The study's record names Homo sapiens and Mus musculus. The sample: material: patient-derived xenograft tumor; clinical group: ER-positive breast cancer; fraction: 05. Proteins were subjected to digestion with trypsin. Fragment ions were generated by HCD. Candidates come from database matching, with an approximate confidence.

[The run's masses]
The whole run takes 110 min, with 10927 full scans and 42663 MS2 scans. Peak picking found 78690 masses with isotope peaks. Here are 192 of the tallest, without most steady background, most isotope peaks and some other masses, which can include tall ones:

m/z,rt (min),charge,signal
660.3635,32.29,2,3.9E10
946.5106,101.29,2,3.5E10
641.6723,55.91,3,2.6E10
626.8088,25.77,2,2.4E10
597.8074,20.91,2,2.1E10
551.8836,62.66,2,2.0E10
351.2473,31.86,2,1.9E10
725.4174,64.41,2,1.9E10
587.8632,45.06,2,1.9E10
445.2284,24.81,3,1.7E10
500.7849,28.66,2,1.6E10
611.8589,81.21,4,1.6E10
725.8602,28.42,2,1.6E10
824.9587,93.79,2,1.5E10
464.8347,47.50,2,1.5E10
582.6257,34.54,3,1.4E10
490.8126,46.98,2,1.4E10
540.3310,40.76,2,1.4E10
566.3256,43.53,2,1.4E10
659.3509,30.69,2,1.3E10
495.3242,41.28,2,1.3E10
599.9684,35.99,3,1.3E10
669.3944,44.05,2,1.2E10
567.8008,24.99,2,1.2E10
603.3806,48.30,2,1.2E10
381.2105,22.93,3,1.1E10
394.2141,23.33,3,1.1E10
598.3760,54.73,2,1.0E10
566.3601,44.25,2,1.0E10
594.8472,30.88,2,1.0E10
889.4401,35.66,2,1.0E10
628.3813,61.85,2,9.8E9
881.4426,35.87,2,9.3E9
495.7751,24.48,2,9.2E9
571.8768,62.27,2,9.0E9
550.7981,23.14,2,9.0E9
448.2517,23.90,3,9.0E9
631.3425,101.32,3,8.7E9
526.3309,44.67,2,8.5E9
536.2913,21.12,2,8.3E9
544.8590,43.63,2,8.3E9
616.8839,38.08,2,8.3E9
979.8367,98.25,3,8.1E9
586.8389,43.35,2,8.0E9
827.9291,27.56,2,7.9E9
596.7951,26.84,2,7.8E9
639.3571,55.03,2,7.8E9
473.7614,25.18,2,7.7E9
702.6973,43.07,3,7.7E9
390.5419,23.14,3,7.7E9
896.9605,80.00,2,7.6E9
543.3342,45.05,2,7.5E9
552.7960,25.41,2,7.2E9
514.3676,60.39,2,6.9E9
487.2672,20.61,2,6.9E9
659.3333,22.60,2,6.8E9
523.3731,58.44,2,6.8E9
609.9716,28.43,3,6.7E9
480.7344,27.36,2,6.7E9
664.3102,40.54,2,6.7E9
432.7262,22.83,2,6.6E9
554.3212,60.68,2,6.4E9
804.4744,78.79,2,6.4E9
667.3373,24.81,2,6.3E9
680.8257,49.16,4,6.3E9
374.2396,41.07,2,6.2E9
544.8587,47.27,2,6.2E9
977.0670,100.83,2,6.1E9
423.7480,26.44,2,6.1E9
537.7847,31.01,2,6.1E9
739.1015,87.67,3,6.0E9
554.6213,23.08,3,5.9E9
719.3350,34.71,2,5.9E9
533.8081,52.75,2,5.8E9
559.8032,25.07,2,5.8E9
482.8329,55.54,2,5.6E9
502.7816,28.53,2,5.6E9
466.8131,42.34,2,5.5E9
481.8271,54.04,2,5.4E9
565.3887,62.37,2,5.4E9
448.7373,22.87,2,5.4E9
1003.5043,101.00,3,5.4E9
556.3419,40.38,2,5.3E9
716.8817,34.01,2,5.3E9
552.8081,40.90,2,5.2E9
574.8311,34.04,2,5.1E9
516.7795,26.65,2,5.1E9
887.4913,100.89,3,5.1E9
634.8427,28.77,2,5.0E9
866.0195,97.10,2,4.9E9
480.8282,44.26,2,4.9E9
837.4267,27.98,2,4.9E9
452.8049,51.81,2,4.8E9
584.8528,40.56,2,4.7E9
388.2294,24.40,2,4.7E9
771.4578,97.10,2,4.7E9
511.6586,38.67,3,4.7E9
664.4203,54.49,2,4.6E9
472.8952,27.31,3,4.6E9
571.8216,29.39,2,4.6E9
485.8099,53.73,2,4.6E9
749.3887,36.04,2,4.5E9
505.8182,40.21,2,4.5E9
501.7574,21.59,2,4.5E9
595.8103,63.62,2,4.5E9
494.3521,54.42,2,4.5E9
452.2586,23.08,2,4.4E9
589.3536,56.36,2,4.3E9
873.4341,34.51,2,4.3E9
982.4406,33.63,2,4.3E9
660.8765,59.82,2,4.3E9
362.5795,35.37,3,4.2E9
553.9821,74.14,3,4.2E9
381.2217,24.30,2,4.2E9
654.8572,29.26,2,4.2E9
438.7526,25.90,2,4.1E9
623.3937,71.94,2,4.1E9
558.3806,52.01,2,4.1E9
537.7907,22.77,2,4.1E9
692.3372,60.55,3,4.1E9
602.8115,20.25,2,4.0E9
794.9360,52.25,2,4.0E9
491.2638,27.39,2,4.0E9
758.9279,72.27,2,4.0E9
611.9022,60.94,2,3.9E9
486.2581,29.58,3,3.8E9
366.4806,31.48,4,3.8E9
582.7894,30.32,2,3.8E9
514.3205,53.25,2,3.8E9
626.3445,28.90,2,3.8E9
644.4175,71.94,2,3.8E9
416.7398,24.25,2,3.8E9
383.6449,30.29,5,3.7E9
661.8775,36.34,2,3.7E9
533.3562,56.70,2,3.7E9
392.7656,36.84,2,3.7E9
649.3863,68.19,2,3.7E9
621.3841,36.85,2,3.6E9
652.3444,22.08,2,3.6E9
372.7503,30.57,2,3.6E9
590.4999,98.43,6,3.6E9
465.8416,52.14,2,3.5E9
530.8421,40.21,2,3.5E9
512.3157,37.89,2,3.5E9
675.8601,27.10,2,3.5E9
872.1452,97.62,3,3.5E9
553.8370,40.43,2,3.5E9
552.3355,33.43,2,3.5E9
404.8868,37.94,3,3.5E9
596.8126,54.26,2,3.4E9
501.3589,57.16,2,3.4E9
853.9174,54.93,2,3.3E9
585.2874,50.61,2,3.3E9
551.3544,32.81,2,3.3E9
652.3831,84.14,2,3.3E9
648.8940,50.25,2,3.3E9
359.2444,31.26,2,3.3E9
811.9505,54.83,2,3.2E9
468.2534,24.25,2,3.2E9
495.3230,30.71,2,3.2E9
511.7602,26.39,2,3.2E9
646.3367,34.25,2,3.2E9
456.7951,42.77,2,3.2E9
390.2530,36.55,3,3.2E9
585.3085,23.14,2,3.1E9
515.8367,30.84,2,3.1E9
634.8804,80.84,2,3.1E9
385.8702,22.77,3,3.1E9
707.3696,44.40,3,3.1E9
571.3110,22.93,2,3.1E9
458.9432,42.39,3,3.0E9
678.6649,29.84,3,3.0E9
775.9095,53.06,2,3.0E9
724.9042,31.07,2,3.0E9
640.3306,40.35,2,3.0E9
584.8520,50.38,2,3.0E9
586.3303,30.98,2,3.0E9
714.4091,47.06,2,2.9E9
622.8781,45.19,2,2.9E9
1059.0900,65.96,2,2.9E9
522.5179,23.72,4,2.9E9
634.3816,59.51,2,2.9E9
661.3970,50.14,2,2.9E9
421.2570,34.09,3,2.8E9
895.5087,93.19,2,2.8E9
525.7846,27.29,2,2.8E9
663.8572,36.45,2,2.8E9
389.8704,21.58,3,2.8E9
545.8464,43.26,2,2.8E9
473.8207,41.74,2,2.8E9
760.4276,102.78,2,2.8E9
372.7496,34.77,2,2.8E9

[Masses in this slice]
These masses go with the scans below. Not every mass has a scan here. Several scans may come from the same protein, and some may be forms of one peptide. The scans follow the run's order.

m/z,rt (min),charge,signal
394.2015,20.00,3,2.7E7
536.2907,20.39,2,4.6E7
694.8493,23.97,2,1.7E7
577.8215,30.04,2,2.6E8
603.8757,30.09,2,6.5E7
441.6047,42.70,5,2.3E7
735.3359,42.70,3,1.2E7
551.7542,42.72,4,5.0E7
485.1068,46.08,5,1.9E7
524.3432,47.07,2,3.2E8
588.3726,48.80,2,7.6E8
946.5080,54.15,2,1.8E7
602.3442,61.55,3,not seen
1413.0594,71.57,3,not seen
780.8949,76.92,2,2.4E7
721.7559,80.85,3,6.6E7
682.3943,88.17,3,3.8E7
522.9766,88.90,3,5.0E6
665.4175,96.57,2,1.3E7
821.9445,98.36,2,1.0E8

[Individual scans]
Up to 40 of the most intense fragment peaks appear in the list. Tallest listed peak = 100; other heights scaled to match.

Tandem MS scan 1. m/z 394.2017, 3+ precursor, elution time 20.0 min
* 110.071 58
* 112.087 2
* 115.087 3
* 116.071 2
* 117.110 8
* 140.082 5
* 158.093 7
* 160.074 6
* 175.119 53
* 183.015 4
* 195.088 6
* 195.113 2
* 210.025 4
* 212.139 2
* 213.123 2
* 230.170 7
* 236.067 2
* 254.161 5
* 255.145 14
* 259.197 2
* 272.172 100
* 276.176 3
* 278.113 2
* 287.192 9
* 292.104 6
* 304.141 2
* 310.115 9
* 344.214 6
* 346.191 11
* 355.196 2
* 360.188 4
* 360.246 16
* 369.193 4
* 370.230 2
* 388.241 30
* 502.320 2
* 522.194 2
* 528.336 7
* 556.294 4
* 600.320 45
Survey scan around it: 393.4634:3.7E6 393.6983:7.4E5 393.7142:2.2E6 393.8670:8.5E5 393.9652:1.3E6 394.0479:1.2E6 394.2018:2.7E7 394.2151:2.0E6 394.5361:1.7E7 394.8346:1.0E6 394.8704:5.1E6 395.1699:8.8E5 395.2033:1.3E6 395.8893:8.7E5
Explained peaks:
m/z 175.119: y1
m/z 272.172: y2
m/z 287.192: b1
m/z 388.241: b2
m/z 600.320: b4
m/z 369.193: b5++
m/z 158.093: y1-NH3
m/z 254.161: y2-H2O
m/z 255.145: y2-NH3
m/z 370.230: b2-H2O
m/z 360.188: b5-H2O++
m/z 259.197: a1
m/z 360.246: a2
m/z 195.088: int HG
m/z 310.115: int DHG
m/z 522.194: int PDHGD
m/z 110.071: H immonium
m/z 112.087: R-NH3 immonium
m/z 230.170: cleaved tag
Candidate peptides:
  (+229.16)-GTPDHGDPR, very high

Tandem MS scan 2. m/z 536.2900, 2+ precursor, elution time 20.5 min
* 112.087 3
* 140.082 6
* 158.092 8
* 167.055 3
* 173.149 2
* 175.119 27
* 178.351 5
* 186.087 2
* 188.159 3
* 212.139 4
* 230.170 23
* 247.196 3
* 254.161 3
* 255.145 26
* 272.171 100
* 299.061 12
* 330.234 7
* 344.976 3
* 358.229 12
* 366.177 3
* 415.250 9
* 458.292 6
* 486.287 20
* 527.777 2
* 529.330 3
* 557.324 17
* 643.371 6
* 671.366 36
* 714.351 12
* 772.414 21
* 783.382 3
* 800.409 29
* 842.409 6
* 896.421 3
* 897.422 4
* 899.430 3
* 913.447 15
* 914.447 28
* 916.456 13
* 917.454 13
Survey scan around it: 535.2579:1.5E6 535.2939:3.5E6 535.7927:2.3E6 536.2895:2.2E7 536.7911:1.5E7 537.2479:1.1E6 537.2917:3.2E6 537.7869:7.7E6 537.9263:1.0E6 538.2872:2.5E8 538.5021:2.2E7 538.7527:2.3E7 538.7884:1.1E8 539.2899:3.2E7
Explained peaks:
m/z 175.119: y1
m/z 272.171: y2
m/z 714.351: y7
m/z 358.229: b1
m/z 415.250: b2
m/z 486.287: b3
m/z 557.324: b4
m/z 671.366: b5
m/z 800.409: b6
m/z 158.092: y1-NH3
m/z 254.161: y2-H2O
m/z 255.145: y2-NH3
m/z 783.382: b6-NH3
m/z 330.234: a1
m/z 458.292: a3
m/z 529.330: a4
m/z 643.371: a5
m/z 772.414: a6
m/z 527.777: p-NH3++
m/z 186.087: int AN
m/z 112.087: R-NH3 immonium
m/z 230.170: cleaved tag
Candidate peptides:
  (+229.16)-QGAANEPR, very high

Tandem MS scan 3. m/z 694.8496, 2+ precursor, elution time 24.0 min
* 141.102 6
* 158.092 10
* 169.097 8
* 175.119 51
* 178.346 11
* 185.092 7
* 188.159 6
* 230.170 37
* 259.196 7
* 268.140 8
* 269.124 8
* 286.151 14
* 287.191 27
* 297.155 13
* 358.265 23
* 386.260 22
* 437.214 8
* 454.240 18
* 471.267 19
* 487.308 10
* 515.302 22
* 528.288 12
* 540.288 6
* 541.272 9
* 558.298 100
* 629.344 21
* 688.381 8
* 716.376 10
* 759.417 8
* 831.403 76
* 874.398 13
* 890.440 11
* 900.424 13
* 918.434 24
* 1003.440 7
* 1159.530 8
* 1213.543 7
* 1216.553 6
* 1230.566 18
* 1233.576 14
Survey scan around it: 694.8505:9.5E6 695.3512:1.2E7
Explained peaks:
m/z 175.119: y1
m/z 471.267: y4
m/z 558.298: y5
m/z 874.398: y8
m/z 1003.440: y9
m/z 287.191: b1
m/z 386.260: b2
m/z 515.302: b3
m/z 629.344: b4
m/z 716.376: b5
m/z 831.403: b6
m/z 918.434: b7
m/z 158.092: y1-NH3
m/z 286.151: y2-NH3
m/z 454.240: y4-NH3
m/z 540.288: y5-H2O
m/z 541.272: y5-NH3
m/z 900.424: b7-H2O
m/z 259.196: a1
m/z 358.265: a2
m/z 487.308: a3
m/z 688.381: a5
m/z 890.440: a7
m/z 141.102: int PA-CO
m/z 169.097: int PA
m/z 185.092: int SP
m/z 297.155: int PAQ
m/z 230.170: cleaved tag
Candidate peptides:
  (+229.16)-GVENSDSPAQR, very high

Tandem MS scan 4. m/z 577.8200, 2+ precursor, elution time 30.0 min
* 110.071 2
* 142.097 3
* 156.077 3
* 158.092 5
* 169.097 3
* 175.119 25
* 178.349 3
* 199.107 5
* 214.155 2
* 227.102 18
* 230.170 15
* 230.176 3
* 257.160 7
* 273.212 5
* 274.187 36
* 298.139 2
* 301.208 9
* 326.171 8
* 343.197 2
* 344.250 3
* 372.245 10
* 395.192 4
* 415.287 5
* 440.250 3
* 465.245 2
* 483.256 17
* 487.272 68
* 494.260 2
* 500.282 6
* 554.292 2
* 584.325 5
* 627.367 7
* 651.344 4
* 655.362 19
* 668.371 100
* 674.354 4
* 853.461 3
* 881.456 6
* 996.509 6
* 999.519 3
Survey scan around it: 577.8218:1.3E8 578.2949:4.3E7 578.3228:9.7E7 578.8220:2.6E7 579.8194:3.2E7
Explained peaks:
m/z 175.119: y1
m/z 274.187: y2
m/z 500.282: y4
m/z 668.371: y6
m/z 301.208: b1
m/z 372.245: b2
m/z 487.272: b3
m/z 584.325: b4
m/z 655.362: b5
m/z 881.456: b7
m/z 158.092: y1-NH3
m/z 257.160: y2-NH3
m/z 483.256: y4-NH3
m/z 554.292: y5-NH3
m/z 651.344: y6-NH3
m/z 273.212: a1
m/z 344.250: a2
m/z 627.367: a5
m/z 853.461: a7
m/z 169.097: int PA
m/z 199.107: int PE-CO
m/z 227.102: int PE
m/z 298.139: int APE
m/z 326.171: int PEV
m/z 395.192: int PAPE
m/z 494.260: int PAPEV
m/z 230.170: cleaved tag
Candidate peptides:
  (+229.16)-AADPAPEVR, very high

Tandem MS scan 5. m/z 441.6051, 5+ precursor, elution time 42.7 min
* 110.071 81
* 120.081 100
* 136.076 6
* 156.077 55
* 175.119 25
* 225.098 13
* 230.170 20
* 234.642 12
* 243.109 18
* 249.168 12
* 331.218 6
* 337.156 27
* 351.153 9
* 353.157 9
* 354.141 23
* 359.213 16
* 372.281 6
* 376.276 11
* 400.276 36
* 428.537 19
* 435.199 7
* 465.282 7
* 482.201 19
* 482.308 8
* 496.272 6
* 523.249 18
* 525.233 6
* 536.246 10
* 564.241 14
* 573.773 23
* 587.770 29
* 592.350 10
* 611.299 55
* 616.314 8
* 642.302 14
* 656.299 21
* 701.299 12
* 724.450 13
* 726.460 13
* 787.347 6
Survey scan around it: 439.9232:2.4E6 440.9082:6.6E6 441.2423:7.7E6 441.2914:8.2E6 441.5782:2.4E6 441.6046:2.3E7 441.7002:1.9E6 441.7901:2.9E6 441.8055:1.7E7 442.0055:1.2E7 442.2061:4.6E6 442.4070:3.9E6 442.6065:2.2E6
Explained peaks:
m/z 156.077: y1
m/z 243.109: y2
m/z 359.213: b1
m/z 496.272: b2
m/z 611.299: b3
m/z 523.249: b6++
m/z 587.770: b7++
m/z 656.299: b8++
m/z 787.347: b10++
m/z 525.233: b10+++
m/z 225.098: y2-H2O
m/z 353.157: y3-H2O
m/z 354.141: y3-NH3
m/z 331.218: a1
m/z 435.199: int DYR
m/z 564.241: int YRDE
m/z 110.071: H immonium
m/z 120.081: F immonium
m/z 136.076: Y immonium
m/z 230.170: cleaved tag
Candidate peptides:
  (+229.16)-EHDYRDEHFDFIQSH, very high

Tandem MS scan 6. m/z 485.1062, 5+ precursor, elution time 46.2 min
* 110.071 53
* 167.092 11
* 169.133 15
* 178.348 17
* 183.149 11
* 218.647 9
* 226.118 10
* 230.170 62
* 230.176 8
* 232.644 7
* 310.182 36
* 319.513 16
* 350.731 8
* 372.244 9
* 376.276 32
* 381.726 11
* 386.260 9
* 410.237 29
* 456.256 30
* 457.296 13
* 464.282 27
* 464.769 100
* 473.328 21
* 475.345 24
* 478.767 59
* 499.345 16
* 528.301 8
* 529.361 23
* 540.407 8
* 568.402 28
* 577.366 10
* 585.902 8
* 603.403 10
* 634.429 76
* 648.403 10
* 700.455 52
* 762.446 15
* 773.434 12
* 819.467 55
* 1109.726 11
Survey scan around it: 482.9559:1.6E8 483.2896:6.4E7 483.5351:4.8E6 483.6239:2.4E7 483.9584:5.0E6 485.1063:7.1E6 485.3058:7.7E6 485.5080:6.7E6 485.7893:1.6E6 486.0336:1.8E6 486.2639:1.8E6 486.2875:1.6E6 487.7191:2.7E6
Explained peaks:
m/z 376.276: y1
m/z 475.345: y2
m/z 603.403: y3
m/z 700.455: y4
m/z 350.731: y4++
m/z 529.361: y5++
m/z 585.902: y6++
m/z 634.429: y7++
m/z 464.282: b2
m/z 232.644: b2++
m/z 577.366: b3
m/z 648.403: b4
m/z 762.446: b5
m/z 381.726: b5++
m/z 819.467: b6
m/z 410.237: b6++
m/z 478.767: b7++
m/z 319.513: b7+++
m/z 528.301: b8++
m/z 226.118: int PQ
m/z 568.402: int PIK(+229.16)
m/z 110.071: H immonium
m/z 230.170: cleaved tag
Candidate peptides:
  (+229.16)-PHLANGHVVPIK(+229.16)PQVK(+229.16), very high

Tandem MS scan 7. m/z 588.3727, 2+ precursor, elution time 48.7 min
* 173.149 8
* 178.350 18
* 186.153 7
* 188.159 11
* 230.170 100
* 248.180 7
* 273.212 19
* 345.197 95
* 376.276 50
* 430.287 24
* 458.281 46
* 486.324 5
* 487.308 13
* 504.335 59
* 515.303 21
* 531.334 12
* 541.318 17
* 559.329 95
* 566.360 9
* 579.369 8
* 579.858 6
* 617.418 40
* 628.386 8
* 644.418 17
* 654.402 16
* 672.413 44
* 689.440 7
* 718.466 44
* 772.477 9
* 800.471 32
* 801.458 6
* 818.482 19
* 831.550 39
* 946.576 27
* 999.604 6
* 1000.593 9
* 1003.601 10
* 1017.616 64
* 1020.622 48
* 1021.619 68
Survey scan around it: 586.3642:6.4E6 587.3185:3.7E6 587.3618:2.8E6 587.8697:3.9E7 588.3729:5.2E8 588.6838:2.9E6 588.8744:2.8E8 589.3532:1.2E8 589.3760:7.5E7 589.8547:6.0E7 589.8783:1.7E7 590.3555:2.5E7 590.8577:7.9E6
Explained peaks: nothing assigned
Candidate peptides: not identified

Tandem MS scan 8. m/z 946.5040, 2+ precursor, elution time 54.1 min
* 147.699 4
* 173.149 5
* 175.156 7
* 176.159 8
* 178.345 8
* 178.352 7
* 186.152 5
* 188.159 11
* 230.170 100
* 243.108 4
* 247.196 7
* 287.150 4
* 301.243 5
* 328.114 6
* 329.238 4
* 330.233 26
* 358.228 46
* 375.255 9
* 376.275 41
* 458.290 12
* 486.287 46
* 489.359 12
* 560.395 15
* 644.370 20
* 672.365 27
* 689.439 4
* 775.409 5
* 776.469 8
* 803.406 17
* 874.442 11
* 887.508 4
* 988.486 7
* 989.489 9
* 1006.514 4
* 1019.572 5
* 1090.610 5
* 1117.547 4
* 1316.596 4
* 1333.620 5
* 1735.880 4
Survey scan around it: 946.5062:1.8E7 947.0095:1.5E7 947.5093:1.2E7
Explained peaks:
m/z 376.275: y1
m/z 489.359: y2
m/z 560.395: y3
m/z 689.439: y4
m/z 776.469: y5
m/z 358.228: b1
m/z 486.287: b2
m/z 672.365: b3
m/z 803.406: b4
m/z 874.442: b5
m/z 988.486: b6
m/z 887.508: y6-NH3
m/z 330.233: a1
m/z 458.290: a2
m/z 644.370: a3
m/z 775.409: a4
m/z 243.108: int NQ
m/z 230.170: cleaved tag
Candidate peptides:
  (+229.16)-QQWMANQSEALK(+229.16), very high

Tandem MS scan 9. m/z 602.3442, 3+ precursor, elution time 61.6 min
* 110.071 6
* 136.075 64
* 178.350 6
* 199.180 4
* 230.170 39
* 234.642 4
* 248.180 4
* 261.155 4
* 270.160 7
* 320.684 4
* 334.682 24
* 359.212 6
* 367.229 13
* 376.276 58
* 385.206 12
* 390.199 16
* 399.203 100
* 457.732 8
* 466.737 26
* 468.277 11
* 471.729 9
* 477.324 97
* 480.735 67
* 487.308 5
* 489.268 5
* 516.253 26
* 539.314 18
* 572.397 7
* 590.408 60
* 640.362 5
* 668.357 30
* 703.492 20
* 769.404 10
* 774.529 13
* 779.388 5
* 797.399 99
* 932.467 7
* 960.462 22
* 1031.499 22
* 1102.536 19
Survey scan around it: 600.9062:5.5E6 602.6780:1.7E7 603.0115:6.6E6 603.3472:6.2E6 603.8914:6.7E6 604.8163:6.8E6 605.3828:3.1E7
Explained peaks:
m/z 376.276: y1
m/z 477.324: y2
m/z 590.408: y3
m/z 703.492: y4
m/z 774.529: y5
m/z 367.229: b1
m/z 468.277: b2
m/z 234.642: b2++
m/z 539.314: b3
m/z 270.160: b3++
m/z 668.357: b4
m/z 334.682: b4++
m/z 797.399: b5
m/z 399.203: b5++
m/z 960.462: b6
m/z 480.735: b6++
m/z 1031.499: b7
m/z 516.253: b7++
m/z 1102.536: b8
m/z 572.397: y3-H2O
m/z 261.155: b3-H2O++
m/z 779.388: b5-H2O
m/z 390.199: b5-H2O++
m/z 471.729: b6-H2O++
m/z 640.362: a4
m/z 769.404: a5
m/z 932.467: a6
m/z 110.071: H immonium
m/z 136.075: Y immonium
m/z 230.170: cleaved tag
Candidate peptides:
  (+229.16)-HTAEEYAALLTK(+229.16), very high

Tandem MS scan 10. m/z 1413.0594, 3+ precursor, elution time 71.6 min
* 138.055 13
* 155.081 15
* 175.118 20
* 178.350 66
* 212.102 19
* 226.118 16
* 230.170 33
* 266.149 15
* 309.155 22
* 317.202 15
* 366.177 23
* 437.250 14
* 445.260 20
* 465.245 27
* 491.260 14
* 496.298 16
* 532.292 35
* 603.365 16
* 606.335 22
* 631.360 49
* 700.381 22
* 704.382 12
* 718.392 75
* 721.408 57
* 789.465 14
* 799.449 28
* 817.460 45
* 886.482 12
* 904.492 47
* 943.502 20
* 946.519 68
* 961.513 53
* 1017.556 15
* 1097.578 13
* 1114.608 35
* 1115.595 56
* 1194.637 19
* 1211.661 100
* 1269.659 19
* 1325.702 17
Explained peaks:
m/z 175.118: y1
m/z 496.298: y4
m/z 721.408: y6
m/z 946.519: y8
m/z 1017.556: y9
m/z 1114.608: y10
m/z 1211.661: y11
m/z 606.335: y11++
m/z 1325.702: y12
m/z 317.202: b1
m/z 445.260: b2
m/z 532.292: b3
m/z 631.360: b4
m/z 718.392: b5
m/z 817.460: b6
m/z 904.492: b7
m/z 961.513: b8
m/z 1115.595: b10
m/z 1269.659: b12
m/z 704.382: y6-NH3
m/z 700.381: b5-H2O
m/z 799.449: b6-H2O
m/z 886.482: b7-H2O
m/z 943.502: b8-H2O
m/z 1097.578: b10-H2O
m/z 1194.637: b11-H2O
m/z 603.365: a4
m/z 789.465: a6
m/z 155.081: int GP
m/z 212.102: int NP
m/z 226.118: int PQ
m/z 266.149: int PPA
m/z 309.155: int NPP
m/z 491.260: int PPAPQ
m/z 230.170: cleaved tag
Candidate peptides:
  (+229.16)-SQSVSVSGPGPGPGPGLC(+57.02)PGPN(+0.98)VLLNQQNPPAPQPQHLAR, very low
  (+229.16)-SQSVSVSGPGPGPGPGLC(+57.02)PGPNVLLN(+0.98)QQNPPAPQPQHLAR, very low
  (+229.16)-SQSVSVSGPGPGPGPGLC(+57.02)PGPNVLLNQQ(+0.98)NPPAPQPQHLAR, very low
  (+229.16)-SQSVSVSGPGPGPGPGLC(+57.02)PGPNVLLNQQNPPAPQPQHLAR at M+1, very low

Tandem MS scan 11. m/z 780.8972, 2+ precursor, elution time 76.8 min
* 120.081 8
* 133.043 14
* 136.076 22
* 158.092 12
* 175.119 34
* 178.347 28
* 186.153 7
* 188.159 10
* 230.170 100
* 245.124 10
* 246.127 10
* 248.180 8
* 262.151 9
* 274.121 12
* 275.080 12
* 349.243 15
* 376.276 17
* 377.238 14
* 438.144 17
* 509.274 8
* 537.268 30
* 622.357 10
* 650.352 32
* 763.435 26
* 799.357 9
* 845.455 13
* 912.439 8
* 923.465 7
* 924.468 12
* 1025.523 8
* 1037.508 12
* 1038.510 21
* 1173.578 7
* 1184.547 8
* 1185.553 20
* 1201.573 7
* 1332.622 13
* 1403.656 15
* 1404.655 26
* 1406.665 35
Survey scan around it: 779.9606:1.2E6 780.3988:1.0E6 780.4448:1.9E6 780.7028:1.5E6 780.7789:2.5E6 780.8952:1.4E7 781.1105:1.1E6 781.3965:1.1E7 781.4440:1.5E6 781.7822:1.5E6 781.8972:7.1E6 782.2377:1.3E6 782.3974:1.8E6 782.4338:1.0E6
Explained peaks:
m/z 175.119: y1
m/z 262.151: y2
m/z 1184.547: y9
m/z 377.238: b1
m/z 537.268: b2
m/z 650.352: b3
m/z 763.435: b4
m/z 923.465: b5
m/z 1037.508: b6
m/z 158.092: y1-NH3
m/z 245.124: y2-NH3
m/z 349.243: a1
m/z 509.274: a2
m/z 622.357: a3
m/z 438.144: int C(+57.02)NY
m/z 120.081: F immonium
m/z 133.043: C(cam) immonium
m/z 136.076: Y immonium
m/z 230.170: cleaved tag
Candidate peptides:
  (+229.16)-FC(+57.02)LIC(+57.02)NYVSR, very high

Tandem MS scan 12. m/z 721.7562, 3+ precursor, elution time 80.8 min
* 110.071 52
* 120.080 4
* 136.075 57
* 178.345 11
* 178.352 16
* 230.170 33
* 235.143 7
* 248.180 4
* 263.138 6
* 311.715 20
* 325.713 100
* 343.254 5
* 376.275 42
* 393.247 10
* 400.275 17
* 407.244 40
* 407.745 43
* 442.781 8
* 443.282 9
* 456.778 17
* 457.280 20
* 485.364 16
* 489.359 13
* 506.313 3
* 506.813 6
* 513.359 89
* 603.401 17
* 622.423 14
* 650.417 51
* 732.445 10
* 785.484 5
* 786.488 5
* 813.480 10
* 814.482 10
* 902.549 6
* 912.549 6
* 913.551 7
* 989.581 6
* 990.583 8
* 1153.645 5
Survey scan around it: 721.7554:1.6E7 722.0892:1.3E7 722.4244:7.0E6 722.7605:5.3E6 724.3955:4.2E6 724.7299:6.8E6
Explained peaks:
m/z 376.275: y1
m/z 489.359: y2
m/z 603.401: y3
m/z 732.445: y4
m/z 902.549: y6
m/z 989.581: y7
m/z 343.254: b1
m/z 400.275: b2
m/z 513.359: b3
m/z 650.417: b4
m/z 325.713: b4++
m/z 813.480: b5
m/z 407.244: b5++
m/z 912.549: b6
m/z 456.778: b6++
m/z 506.313: b7++
m/z 485.364: a3
m/z 622.423: a4
m/z 785.484: a5
m/z 235.143: int YV-CO
m/z 263.138: int YV
m/z 110.071: H immonium
m/z 136.075: Y immonium
m/z 230.170: cleaved tag
m/z 457.280: b6++ isotope
m/z 814.482: b5 isotope
m/z 913.551: b6 isotope
Candidate peptides:
  (+229.16)-LGLHYVVYSGLENIK(+229.16), very high

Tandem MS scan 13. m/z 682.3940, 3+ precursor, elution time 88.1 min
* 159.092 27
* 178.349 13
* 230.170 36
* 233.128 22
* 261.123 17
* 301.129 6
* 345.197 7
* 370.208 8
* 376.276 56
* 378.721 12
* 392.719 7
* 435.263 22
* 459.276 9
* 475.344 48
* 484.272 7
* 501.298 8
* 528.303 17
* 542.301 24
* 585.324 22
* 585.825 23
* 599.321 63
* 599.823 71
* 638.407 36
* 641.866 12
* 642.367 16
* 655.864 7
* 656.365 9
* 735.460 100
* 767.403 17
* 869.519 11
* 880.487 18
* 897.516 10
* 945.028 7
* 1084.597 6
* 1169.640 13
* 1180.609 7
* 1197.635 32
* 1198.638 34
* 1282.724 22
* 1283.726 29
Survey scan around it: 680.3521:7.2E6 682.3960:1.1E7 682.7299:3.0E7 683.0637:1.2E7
Explained peaks:
m/z 376.276: y1
m/z 475.344: y2
m/z 638.407: y3
m/z 735.460: y4
m/z 345.197: b1
m/z 501.298: b2
m/z 392.719: b4++
m/z 897.516: b5
m/z 542.301: b6++
m/z 1197.635: b7
m/z 599.321: b7++
m/z 655.864: b8++
m/z 484.272: b2-NH3
m/z 767.403: b4-NH3
m/z 880.487: b5-NH3
m/z 1180.609: b7-NH3
m/z 869.519: a5
m/z 1169.640: a7
m/z 233.128: int PY-CO
m/z 261.123: int PY
m/z 301.129: int WN
m/z 159.092: W immonium
m/z 230.170: cleaved tag
m/z 599.823: b7++ isotope
m/z 656.365: b8++ isotope
m/z 1198.638: b7 isotope
Candidate peptides:
  (+229.16)-DRPWIWNIPYVK(+229.16), very high

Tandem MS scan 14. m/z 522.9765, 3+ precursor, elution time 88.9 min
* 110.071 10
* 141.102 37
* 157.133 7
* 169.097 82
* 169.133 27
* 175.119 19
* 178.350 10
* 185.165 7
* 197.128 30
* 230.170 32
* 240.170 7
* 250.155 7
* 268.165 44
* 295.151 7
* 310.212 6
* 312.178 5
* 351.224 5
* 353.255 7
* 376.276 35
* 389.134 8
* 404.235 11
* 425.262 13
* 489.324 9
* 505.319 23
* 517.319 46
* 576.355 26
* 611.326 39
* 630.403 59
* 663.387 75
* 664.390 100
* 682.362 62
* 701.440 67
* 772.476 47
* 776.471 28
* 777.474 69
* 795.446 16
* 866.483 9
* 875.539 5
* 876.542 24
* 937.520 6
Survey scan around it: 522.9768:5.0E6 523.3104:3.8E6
Explained peaks:
m/z 175.119: y1
m/z 312.178: y2
m/z 425.262: y3
m/z 611.326: y5
m/z 682.362: y6
m/z 795.446: y7
m/z 866.483: y8
m/z 937.520: y9
m/z 404.235: b2
m/z 517.319: b3
m/z 630.403: b4
m/z 701.440: b5
m/z 772.476: b6
m/z 295.151: y2-NH3
m/z 489.324: a3
m/z 110.071: H immonium
m/z 230.170: cleaved tag
Candidate peptides:
  (+229.16)-SSLLAAIAGELHR, very high

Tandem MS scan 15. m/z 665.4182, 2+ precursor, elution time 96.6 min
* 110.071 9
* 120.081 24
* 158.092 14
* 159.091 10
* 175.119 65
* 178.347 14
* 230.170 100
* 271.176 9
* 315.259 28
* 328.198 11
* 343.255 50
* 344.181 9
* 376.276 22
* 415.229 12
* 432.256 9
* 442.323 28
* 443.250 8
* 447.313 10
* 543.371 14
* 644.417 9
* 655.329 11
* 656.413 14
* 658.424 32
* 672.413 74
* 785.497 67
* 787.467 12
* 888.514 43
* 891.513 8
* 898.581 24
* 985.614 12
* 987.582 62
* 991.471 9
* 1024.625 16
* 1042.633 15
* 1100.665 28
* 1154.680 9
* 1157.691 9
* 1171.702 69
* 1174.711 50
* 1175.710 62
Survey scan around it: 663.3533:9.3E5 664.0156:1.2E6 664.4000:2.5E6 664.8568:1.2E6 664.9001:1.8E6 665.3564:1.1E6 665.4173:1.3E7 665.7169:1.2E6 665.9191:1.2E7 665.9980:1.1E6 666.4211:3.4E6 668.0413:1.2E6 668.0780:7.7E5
Explained peaks:
m/z 175.119: y1
m/z 432.256: y4
m/z 658.424: y6
m/z 787.467: y7
m/z 888.514: y8
m/z 987.582: y9
m/z 343.255: b1
m/z 442.323: b2
m/z 543.371: b3
m/z 672.413: b4
m/z 785.497: b5
m/z 898.581: b6
m/z 985.614: b7
m/z 1042.633: b8
m/z 158.092: y1-NH3
m/z 271.176: y2-NH3
m/z 328.198: y3-NH3
m/z 415.229: y4-NH3
m/z 1024.625: b8-H2O
m/z 315.259: a1
m/z 644.417: a4
m/z 656.413: p-H2O++
m/z 344.181: int TEL
m/z 443.250: int VTEL
m/z 230.170: cleaved tag
Candidate peptides:
  (+229.16)-LVTELLSGIR, very high

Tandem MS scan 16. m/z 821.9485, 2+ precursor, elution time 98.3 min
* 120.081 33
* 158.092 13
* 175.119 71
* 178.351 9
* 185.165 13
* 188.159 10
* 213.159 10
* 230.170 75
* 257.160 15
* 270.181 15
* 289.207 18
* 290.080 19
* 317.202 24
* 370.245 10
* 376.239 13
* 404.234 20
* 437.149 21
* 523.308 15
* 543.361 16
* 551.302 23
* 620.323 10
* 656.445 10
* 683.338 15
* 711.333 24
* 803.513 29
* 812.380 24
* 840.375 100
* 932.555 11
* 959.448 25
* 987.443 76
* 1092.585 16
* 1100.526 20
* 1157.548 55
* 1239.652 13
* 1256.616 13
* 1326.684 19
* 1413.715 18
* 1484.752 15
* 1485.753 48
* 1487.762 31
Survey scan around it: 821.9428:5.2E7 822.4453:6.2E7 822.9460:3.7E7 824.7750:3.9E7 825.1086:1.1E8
Explained peaks:
m/z 175.119: y1
m/z 543.361: y5
m/z 656.445: y6
m/z 803.513: y7
m/z 932.555: y8
m/z 1092.585: y9
m/z 1239.652: y10
m/z 1326.684: y11
m/z 317.202: b1
m/z 404.234: b2
m/z 551.302: b3
m/z 711.333: b4
m/z 840.375: b5
m/z 987.443: b6
m/z 1100.526: b7
m/z 1157.548: b8
m/z 1256.616: b9
m/z 158.092: y1-NH3
m/z 257.160: y2-NH3
m/z 370.245: y3-NH3
m/z 289.207: a1
m/z 376.239: a2
m/z 523.308: a3
m/z 683.338: a4
m/z 812.380: a5
m/z 959.448: a6
m/z 185.165: int VL-CO
m/z 213.159: int VL
m/z 270.181: int IGV
m/z 290.080: int C(+57.02)E
m/z 437.149: int FC(+57.02)E
m/z 120.081: F immonium
m/z 230.170: cleaved tag
Candidate peptides:
  (+229.16)-SSFC(+57.02)EFIGVLVR, high

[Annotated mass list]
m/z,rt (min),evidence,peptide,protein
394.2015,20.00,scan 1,(+229.16)-GTPDHGDPR,MISP
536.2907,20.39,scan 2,(+229.16)-QGAANEPR,TDP1
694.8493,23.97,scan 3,(+229.16)-GVENSDSPAQR,PPP1R12C
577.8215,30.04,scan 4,(+229.16)-AADPAPEVR,MISP
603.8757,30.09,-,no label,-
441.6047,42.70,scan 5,(+229.16)-EHDYRDEHFDFIQSH,DYNC1LI1
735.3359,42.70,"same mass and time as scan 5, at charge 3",(+229.16)-EHDYRDEHFDFIQSH,DYNC1LI1
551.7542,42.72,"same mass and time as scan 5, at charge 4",(+229.16)-EHDYRDEHFDFIQSH,DYNC1LI1
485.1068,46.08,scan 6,(+229.16)-PHLANGHVVPIK(+229.16)PQVK(+229.16),MISP
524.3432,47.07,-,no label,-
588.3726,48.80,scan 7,no label,-
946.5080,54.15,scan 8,(+229.16)-QQWMANQSEALK(+229.16),IRF2BPL
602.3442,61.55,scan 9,(+229.16)-HTAEEYAALLTK(+229.16),NMRAL1
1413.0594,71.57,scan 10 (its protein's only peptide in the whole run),(+229.16)-SQSVSVSGPGPGPGPGLC(+57.02)PGPN(+0.98)VLLNQQNPPAPQPQHLAR (only a guess),"CSTF2T, if the peptide is right (rests on one peptide)"
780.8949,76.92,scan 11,(+229.16)-FC(+57.02)LIC(+57.02)NYVSR,RFC4
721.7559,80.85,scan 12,(+229.16)-LGLHYVVYSGLENIK(+229.16),NMRAL1
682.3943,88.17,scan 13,(+229.16)-DRPWIWNIPYVK(+229.16),TDP1
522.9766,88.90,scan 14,(+229.16)-SSLLAAIAGELHR,ABCC10
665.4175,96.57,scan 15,(+229.16)-LVTELLSGIR,ABCC10
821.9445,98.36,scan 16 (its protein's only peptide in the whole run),(+229.16)-SSFC(+57.02)EFIGVLVR,STAG2 (rests on one peptide)

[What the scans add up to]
- Scans 1, 4 and 6: 3 peptides of Mitotic interactor and substrate of PLK1 (MISP, Q8IVT2). These scans cover residues 163-171, 237-252 and 407-415 of its 679 residues.
- Scans 2 and 13: 2 peptides of Tyrosyl-DNA phosphodiesterase 1 (TDP1, Q9NUW8). These scans cover residues 38-45 and 585-596 of its 608 residues.
- Scans 9 and 12: 2 peptides of NmrA-like family domain-containing protein 1 (NMRAL1, Q9HBL8). These scans cover residues 104-118 and 219-230 of its 299 residues.
- Scans 14 and 15: 2 peptides of ATP-binding cassette sub-family C member 10 (ABCC10, Q5T3U5). These scans cover residues 461-470 and 640-652 of its 1492 residues.